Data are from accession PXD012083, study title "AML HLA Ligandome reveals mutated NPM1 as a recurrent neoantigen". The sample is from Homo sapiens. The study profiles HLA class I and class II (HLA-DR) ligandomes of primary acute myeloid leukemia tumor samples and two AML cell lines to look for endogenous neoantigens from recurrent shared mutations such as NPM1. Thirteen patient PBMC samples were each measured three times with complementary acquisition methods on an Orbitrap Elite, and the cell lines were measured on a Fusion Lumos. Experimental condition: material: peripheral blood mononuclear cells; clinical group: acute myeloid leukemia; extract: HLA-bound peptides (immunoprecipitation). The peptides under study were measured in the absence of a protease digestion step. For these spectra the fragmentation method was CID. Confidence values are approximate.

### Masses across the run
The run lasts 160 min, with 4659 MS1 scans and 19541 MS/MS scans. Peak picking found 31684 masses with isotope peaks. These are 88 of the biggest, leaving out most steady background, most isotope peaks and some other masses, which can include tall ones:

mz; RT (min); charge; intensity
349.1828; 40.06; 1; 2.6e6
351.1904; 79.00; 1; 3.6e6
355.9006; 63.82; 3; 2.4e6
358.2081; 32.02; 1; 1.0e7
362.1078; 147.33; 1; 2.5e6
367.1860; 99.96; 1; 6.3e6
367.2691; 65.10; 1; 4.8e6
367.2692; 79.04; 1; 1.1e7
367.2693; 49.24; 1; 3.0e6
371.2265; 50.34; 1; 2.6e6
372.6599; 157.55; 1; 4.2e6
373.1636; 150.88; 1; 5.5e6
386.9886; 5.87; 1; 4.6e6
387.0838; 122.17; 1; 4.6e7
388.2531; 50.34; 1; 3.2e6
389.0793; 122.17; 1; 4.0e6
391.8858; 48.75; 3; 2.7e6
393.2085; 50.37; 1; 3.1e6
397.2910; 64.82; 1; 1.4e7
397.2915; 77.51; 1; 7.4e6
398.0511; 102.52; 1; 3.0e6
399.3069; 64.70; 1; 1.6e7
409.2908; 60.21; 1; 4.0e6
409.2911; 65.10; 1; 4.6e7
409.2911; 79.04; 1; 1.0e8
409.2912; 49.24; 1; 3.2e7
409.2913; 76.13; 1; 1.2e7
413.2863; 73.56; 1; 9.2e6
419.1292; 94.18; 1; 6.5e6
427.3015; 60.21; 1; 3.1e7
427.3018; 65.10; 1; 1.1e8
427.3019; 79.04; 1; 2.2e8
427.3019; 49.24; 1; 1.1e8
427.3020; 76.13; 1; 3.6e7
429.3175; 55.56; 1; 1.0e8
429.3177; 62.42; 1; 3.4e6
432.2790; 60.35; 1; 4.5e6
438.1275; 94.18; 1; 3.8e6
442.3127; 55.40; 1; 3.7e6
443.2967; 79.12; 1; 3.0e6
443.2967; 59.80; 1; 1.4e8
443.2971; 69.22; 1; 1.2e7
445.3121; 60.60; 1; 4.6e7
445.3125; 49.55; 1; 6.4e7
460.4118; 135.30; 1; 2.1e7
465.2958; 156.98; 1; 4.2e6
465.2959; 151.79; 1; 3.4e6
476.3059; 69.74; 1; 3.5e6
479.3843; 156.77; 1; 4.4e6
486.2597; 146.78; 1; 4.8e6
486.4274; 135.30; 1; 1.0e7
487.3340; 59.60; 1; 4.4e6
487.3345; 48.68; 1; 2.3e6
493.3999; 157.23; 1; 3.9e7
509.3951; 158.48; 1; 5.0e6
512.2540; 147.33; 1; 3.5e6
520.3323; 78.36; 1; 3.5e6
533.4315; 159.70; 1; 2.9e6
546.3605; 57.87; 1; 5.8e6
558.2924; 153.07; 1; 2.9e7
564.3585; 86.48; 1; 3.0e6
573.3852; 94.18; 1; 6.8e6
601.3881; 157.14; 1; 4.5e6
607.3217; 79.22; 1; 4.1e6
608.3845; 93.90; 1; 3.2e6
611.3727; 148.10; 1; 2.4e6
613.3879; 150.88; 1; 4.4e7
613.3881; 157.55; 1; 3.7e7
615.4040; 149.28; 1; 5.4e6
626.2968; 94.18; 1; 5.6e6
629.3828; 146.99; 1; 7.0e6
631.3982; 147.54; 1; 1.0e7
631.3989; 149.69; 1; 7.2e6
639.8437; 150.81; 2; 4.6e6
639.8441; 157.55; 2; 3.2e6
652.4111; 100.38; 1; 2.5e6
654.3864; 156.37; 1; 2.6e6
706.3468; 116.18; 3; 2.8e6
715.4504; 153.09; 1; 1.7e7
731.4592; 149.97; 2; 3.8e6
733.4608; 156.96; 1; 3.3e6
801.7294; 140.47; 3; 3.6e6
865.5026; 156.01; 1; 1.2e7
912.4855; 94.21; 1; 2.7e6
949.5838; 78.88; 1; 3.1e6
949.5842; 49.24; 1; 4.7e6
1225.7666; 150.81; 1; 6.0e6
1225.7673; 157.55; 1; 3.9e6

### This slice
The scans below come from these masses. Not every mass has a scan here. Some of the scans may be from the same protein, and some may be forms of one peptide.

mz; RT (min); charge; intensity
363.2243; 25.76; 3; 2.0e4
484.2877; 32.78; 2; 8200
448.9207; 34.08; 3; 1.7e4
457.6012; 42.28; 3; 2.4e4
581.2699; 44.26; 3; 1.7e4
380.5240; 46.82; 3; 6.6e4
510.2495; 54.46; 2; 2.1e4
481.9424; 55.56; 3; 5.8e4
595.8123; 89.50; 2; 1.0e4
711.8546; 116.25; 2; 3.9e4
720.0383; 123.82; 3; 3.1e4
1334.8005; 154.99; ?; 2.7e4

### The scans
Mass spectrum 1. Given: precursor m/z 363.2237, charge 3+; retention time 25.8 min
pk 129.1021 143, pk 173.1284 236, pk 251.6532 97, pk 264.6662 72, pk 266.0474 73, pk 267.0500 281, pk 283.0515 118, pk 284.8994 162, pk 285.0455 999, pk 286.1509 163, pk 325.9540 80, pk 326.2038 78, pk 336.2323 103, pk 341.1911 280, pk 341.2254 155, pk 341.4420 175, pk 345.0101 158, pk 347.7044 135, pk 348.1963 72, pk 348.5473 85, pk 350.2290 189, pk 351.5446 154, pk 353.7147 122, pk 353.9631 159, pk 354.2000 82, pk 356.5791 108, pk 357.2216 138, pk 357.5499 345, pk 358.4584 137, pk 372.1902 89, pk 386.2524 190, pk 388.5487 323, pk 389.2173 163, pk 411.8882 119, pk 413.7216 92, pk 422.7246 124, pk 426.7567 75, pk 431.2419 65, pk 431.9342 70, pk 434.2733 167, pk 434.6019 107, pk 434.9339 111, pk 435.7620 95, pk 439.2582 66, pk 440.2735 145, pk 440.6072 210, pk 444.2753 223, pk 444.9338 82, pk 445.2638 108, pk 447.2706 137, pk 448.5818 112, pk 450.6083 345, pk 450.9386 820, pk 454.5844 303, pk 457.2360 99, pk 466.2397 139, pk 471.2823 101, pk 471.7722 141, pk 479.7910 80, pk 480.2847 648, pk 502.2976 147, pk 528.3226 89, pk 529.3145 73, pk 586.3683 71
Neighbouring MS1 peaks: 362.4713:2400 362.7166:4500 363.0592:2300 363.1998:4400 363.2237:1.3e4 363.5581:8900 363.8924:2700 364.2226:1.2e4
Best match: SIRTKLQNK
How sure: confident
Source protein: Large ribosomal subunit protein uL16 (RPL10, P27635)
Assignments: 389.2173 y3 +QNK, 502.2976 y4 +L, 251.6532 y4^2, 444.2753 y7^2 +RTK, 357.2216 b3 +SIR, 586.3683 b5 +TK, 350.2290 b6^2 +L, 471.2823 b8^2 +QN, 129.1021 y1-H2O, 372.1902 y3-NH3, 435.7620 y7-NH3^2, 341.2254 b6-H2O^2, 173.1284 a2, 357.5499 precursor-NH3^3

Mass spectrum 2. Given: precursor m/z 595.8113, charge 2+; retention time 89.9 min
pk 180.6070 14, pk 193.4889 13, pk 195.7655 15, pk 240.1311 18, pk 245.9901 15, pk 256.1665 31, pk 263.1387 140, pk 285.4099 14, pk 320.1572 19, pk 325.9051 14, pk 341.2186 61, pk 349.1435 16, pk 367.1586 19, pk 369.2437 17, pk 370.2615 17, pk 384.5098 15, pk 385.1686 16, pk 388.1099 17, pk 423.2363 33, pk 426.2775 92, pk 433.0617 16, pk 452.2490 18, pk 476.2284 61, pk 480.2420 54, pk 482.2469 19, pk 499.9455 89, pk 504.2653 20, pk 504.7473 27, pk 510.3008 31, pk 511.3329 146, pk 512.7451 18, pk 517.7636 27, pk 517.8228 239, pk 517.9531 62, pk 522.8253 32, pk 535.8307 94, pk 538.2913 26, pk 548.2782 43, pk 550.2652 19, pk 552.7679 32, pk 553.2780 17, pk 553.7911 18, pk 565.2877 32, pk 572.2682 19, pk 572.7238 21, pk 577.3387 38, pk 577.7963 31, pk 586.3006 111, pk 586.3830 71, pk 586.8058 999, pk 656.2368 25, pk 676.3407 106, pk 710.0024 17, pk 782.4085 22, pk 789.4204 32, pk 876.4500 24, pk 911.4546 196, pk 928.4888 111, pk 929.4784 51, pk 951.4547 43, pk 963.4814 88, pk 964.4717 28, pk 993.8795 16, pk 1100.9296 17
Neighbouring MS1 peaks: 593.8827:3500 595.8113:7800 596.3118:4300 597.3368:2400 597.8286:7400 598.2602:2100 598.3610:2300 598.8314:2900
Best match: QVSSLQREPF
How sure: confident
Source protein: Protein DEK (DEK, P35659)
Assignments: 263.1387 y2 +PF, 548.2782 y4 +RE, 676.3407 y5 +Q, 789.4204 y6 +L, 876.4500 y7 +S, 963.4814 y8 +S, 482.2469 y8^2, 928.4888 b8, 385.1686 b4-NH3, 782.4085 b7-NH3, 911.4546 b8-NH3, 504.2653 b9-H2O^2, 586.8058 precursor-H2O^2

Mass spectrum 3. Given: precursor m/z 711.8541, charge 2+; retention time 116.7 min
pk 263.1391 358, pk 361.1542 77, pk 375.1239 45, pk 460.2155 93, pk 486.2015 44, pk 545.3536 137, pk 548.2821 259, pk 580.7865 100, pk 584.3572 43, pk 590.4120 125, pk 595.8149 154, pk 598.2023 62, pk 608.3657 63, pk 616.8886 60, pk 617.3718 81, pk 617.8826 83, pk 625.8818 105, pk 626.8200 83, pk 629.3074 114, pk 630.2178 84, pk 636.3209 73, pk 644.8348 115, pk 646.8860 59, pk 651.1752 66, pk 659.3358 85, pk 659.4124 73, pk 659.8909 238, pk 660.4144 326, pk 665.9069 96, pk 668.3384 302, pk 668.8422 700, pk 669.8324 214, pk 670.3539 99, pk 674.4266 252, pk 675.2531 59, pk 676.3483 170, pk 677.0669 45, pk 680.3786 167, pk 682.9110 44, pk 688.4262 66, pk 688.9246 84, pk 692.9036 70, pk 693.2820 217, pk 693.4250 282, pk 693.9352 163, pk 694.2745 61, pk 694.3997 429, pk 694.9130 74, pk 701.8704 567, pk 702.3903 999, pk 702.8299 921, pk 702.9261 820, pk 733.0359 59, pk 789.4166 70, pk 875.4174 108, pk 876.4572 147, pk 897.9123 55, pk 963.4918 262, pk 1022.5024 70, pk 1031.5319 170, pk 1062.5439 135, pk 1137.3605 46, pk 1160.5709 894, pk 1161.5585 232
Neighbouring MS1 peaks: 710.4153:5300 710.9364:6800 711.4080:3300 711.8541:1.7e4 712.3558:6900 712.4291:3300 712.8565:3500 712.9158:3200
Compared with scan 2, this peptide measures about 232.09 Da heavier. The peaks in common include that scan's y2, y4, y5, y6, y7 and y8. Shifted by that mass: scan 2's b8 to 1160.5709 (b10 here).
Best match: TMQVSSLQREPF
How sure: confident
Source protein: Protein DEK (DEK, P35659)
Assignments: 263.1391 y2 +PF, 548.2821 y4 +RE, 676.3483 y5 +Q, 789.4166 y6 +L, 876.4572 y7 +S, 963.4918 y8 +S, 1062.5439 y9 +V, 595.8149 y10^2 +Q, 361.1542 b3 +TMQ, 460.2155 b4 +V, 875.4174 b8, 1031.5319 b9 +R, 1160.5709 b10 +E, 580.7865 b10^2, 629.3074 b11^2 +P

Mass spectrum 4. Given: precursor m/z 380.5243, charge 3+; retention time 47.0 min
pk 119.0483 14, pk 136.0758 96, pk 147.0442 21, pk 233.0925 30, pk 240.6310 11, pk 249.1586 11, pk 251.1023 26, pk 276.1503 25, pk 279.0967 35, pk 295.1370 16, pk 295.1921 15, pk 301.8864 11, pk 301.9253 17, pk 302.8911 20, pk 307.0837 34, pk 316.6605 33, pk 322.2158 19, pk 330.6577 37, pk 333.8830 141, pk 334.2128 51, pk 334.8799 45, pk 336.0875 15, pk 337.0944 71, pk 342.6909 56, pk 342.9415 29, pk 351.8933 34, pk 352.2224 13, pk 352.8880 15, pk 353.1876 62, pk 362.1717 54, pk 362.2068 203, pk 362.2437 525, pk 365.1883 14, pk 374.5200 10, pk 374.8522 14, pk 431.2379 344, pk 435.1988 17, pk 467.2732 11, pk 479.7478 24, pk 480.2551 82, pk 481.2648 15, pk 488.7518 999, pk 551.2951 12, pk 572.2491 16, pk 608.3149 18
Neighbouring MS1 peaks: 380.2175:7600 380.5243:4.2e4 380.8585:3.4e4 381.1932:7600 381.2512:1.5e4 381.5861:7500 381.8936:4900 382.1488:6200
Best match: AAAGGGGFRNVY
How sure: tentative
Source protein: Potassium channel subfamily K member 3 (KCNK3, O14649), if the peptide is right
Assignments: 551.2951 y4, 276.1503 y4^2, 479.7478 b11^2, 374.5200 precursor-H2O^3, 374.8522 precursor-NH3^3, 136.0758 Imm-Y

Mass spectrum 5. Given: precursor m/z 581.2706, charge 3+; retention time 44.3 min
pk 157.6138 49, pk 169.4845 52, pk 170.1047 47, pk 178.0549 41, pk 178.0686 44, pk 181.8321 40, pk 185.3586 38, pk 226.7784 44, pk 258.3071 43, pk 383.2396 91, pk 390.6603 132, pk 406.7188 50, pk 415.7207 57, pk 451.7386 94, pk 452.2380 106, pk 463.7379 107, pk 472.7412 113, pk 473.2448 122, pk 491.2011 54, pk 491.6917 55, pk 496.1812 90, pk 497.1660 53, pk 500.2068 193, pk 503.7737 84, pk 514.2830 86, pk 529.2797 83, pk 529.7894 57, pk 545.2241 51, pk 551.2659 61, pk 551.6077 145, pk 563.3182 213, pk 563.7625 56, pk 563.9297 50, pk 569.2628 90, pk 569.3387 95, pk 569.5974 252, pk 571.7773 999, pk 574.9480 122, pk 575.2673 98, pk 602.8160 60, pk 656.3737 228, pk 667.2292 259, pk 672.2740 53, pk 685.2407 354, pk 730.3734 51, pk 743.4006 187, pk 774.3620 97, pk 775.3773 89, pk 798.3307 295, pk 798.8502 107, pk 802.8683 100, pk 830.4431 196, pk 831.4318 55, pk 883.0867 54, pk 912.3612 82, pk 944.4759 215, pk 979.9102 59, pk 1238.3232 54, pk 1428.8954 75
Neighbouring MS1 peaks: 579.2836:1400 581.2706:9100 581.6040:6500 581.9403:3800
Best match: HDDESTINSSSSVVHK
How sure: confident
Source protein: Serine/threonine-protein kinase TAO3 (TAOK3, Q9H2K8)
Assignments: 383.2396 y3 +VHK, 569.3387 y5 +SV, 656.3737 y6 +S, 743.4006 y7 +S, 830.4431 y8 +S, 415.7207 y8^2, 944.4759 y9 +N, 472.7412 y9^2, 529.2797 y10^2 +I, 802.8683 y15^2, 497.1660 b4, 685.2407 b6 +ST, 798.3307 b7 +I, 912.3612 b8 +N, 500.2068 b9^2 +S, 406.7188 y8-H2O^2, 463.7379 y9-H2O^2, 667.2292 b6-H2O, 390.6603 b7-H2O^2, 491.2011 b9-H2O^2, 491.6917 b9-NH3^2, 575.2673 precursor-H2O^3, 473.2448 y9^2 isotope

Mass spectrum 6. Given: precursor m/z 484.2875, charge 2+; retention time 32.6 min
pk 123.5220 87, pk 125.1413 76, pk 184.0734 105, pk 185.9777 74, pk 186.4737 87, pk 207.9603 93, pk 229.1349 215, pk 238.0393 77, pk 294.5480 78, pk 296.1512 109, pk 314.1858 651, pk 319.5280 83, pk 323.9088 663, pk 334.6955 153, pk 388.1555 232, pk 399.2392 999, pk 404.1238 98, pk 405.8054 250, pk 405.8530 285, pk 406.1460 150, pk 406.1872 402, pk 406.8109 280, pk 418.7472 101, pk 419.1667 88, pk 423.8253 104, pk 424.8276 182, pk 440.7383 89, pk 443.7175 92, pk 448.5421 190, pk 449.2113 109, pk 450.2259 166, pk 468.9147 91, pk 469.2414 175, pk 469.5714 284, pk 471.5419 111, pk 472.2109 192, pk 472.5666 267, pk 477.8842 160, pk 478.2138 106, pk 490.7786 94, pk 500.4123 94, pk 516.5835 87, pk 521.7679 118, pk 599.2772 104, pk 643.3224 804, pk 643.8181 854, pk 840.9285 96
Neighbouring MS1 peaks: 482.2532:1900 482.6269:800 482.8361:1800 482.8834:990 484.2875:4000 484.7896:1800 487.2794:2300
Best match: unknown

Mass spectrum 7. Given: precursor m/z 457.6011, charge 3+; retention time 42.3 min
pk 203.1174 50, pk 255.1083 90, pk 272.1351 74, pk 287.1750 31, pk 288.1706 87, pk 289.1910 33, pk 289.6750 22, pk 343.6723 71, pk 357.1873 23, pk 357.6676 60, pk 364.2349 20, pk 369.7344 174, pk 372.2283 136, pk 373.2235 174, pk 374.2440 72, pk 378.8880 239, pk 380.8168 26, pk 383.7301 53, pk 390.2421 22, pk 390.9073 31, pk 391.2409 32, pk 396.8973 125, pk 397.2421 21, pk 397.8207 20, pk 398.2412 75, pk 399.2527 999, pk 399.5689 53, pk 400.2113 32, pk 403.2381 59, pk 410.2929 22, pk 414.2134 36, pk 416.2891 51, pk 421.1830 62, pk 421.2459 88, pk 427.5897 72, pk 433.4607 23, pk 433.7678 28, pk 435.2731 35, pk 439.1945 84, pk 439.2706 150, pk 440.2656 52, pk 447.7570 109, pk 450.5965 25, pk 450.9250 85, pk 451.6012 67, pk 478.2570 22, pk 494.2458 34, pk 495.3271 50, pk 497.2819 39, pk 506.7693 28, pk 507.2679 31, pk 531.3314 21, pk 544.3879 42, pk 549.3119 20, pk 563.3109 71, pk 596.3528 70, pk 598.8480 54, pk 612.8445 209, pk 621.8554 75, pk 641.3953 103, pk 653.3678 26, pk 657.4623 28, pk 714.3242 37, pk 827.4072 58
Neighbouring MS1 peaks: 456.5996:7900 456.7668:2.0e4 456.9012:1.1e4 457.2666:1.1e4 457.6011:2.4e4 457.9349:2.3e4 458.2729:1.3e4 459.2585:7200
Best match: AERHGYIKGIVK
How sure: confident
Source protein: Large ribosomal subunit protein uL2 (RPL8, P62917)
Assignments: 416.2891 y4, 544.3879 y5 +K, 657.4623 y6 +I, 439.2706 y8^2 +GY, 390.9073 y10^3 +RH, 357.1873 b3 +AER, 494.2458 b4 +H, 714.3242 b6 +GY, 357.6676 b6^2, 827.4072 b7 +I, 414.2134 b7^2, 478.2570 b8^2 +K, 506.7693 b9^2 +G, 563.3109 b10^2 +I, 612.8445 b11^2 +V, 399.2527 y4-NH3, 451.6012 precursor-H2O^3, 391.2409 y10^3 isotope, 507.2679 b9^2 isotope

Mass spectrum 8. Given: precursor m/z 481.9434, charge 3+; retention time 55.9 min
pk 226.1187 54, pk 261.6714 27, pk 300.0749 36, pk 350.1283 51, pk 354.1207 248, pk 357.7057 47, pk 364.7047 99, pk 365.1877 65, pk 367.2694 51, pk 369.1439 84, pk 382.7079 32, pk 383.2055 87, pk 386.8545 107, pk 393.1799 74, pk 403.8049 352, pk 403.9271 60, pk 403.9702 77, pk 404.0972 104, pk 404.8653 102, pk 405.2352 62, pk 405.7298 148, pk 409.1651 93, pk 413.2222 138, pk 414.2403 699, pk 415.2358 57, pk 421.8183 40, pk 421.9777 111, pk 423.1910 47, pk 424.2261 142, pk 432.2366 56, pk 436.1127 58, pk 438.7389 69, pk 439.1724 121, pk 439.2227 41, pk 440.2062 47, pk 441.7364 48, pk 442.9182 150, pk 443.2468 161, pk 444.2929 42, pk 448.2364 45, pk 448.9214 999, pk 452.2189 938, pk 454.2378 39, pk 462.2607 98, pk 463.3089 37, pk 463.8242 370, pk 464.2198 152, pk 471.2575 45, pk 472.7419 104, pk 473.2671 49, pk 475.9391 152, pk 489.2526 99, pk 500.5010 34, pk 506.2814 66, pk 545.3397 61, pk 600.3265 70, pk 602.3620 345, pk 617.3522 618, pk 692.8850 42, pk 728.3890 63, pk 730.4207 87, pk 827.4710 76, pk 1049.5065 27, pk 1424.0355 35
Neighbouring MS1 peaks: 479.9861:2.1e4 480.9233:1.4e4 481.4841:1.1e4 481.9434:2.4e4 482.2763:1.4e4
Best match: RGAFGKPQGTVARV
How sure: confident
Source protein: Large ribosomal subunit protein uL16 (RPL10, P27635) (or a close relative)
Assignments: 444.2929 y4, 545.3397 y5 +T, 602.3620 y6 +G, 730.4207 y7 +Q, 827.4710 y8 +P, 414.2403 y8^2, 432.2366 b4, 489.2526 b5 +G, 617.3522 b6 +K, 357.7057 b7^2 +P, 405.2352 y8-H2O^2, 405.7298 y8-NH3^2, 600.3265 b6-NH3, 413.2222 b8-NH3^2, 441.7364 b9-NH3^2, 475.9391 precursor-H2O^3

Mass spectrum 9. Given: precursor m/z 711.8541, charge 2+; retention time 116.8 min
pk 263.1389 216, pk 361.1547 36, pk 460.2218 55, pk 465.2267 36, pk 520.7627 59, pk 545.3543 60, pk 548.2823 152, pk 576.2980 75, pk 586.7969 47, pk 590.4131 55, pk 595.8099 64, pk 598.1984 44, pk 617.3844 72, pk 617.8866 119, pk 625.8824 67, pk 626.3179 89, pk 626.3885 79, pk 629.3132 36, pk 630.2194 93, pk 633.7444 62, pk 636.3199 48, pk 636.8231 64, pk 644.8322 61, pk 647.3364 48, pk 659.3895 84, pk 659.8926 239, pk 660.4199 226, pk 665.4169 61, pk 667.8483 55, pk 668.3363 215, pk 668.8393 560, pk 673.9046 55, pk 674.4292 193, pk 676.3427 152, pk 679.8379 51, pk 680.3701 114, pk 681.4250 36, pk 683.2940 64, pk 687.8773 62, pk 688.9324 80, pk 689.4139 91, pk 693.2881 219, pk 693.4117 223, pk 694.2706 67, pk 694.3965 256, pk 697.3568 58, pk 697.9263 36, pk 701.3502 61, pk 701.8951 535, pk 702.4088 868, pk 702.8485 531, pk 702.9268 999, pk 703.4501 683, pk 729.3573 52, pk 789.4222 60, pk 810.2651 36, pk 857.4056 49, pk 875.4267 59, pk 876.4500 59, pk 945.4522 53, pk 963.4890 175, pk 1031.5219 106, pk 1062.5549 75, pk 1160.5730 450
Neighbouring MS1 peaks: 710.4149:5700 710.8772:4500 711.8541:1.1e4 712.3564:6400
Same precursor as scan 3 and at about the same time. The peaks in common include that scan's y2, y4, y5, y6, y7, y8, y9 and y10^2.
Best match: TMQVSSLQREPF
How sure: confident
Source protein: Protein DEK (DEK, P35659)
Assignments: 263.1389 y2 +PF, 548.2823 y4 +RE, 676.3427 y5 +Q, 789.4222 y6 +L, 876.4500 y7 +S, 963.4890 y8 +S, 1062.5549 y9 +V, 595.8099 y10^2 +Q, 361.1547 b3 +TMQ, 460.2218 b4 +V, 875.4267 b8, 1031.5219 b9 +R, 1160.5730 b10 +E, 629.3132 b11^2 +P, 729.3573 b7-H2O, 702.8485 precursor-H2O^2

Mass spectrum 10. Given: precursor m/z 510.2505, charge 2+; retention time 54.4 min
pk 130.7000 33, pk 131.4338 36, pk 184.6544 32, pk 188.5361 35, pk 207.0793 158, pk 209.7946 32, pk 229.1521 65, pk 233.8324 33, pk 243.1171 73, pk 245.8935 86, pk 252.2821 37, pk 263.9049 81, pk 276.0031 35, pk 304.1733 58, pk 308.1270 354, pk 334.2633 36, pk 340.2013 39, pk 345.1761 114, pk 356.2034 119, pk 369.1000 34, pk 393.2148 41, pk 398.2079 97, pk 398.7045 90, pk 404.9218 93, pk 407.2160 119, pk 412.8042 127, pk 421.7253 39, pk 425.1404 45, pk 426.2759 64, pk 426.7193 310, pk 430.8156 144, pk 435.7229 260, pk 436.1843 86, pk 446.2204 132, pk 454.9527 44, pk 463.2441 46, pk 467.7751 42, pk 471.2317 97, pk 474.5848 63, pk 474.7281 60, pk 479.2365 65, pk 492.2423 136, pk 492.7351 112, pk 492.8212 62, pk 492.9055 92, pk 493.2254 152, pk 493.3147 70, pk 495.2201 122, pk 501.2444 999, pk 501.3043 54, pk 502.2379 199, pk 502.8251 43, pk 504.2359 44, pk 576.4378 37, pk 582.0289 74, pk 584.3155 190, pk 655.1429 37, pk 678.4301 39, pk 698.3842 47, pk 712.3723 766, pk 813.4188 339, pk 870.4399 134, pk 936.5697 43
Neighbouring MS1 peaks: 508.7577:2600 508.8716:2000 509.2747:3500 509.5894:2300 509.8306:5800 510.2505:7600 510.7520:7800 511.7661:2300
Best match: AGADRLQTGM
How sure: confident
Source protein: Large ribosomal subunit protein uL16 (RPL10, P27635) (or a close relative)
Assignments: 207.0793 y2 +GM, 308.1270 y3 +T, 436.1843 y4 +Q, 446.2204 y8^2, 474.7281 y9^2 +G, 471.2317 b5, 584.3155 b6 +L, 712.3723 b7 +Q, 813.4188 b8 +T, 407.2160 b8^2, 870.4399 b9 +G, 435.7229 b9^2, 398.2079 b8-H2O^2, 398.7045 b8-NH3^2, 426.7193 b9-H2O^2, 501.2444 precursor-H2O^2

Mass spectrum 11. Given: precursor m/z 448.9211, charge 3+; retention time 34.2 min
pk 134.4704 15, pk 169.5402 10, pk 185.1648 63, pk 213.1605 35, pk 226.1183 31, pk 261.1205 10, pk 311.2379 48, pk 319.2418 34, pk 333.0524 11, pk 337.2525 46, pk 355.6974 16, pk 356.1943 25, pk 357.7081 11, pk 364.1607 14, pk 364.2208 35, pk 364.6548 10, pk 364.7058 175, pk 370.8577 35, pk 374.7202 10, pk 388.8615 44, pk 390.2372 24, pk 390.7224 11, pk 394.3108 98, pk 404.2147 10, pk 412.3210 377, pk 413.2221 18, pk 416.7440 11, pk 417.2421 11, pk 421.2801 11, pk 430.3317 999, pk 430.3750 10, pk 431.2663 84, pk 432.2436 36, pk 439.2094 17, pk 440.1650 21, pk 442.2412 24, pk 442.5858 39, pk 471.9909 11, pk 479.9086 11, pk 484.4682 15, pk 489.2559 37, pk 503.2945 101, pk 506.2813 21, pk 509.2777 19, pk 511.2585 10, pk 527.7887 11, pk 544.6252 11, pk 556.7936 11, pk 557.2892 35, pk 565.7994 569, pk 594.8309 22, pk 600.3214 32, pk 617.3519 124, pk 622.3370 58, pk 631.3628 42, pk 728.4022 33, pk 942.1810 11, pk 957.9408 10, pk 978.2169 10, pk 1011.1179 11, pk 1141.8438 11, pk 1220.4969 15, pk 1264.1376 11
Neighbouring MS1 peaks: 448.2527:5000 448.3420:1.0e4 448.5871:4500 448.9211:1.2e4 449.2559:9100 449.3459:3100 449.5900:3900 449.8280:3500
Compared with scan 8, this peptide measures about 99.07 Da lighter. Recurring here: that scan's b4, b5, b6 and b7^2. Moved by the same mass, divided by the ion's charge: scan 8's y6 to 503.2945 (y5 here), y7 to 631.3628 (y6 here), y8 to 728.4022 (y7 here), y8^2 to 364.7058 (y7^2 here).
Best match: RGAFGKPQGTVAR
How sure: confident
Source protein: Large ribosomal subunit protein uL16 (RPL10, P27635) (or a close relative)
Assignments: 503.2945 y5, 631.3628 y6 +Q, 728.4022 y7 +P, 364.7058 y7^2, 594.8309 y12^2, 432.2436 b4, 489.2559 b5 +G, 617.3519 b6 +K, 357.7081 b7^2 +P, 355.6974 y7-H2O^2, 356.1943 y7-NH3^2, 600.3214 b6-NH3, 413.2221 b8-NH3^2

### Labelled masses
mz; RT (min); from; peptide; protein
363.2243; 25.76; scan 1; SIRTKLQNK; RPL10
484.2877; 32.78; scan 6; unassigned; -
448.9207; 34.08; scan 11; RGAFGKPQGTVAR; RPL10 (or a close relative)
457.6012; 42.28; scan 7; AERHGYIKGIVK; RPL8
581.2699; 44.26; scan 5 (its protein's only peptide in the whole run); HDDESTINSSSSVVHK; TAOK3 (rests on one peptide)
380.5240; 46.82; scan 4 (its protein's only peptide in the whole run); AAAGGGGFRNVY (uncertain); KCNK3, if the peptide is right (rests on one peptide)
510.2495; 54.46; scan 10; AGADRLQTGM; RPL10 (or a close relative)
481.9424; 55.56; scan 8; RGAFGKPQGTVARV; RPL10 (or a close relative)
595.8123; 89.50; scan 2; QVSSLQREPF; DEK
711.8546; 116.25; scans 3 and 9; TMQVSSLQREPF; DEK
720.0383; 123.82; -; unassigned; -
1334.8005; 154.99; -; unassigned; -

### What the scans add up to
- Scans 1, 8, 10 and 11: 4 peptides of Large ribosomal subunit protein uL16 (RPL10, P27635). These scans cover residues 106-129 and 137-145 of its 214 residues. 3 of the peptides could also come from a close relative.
- Scans 2, 3 and 9: 2 peptides of Protein DEK (DEK, P35659). These scans cover residues 67-78 of its 375 residues.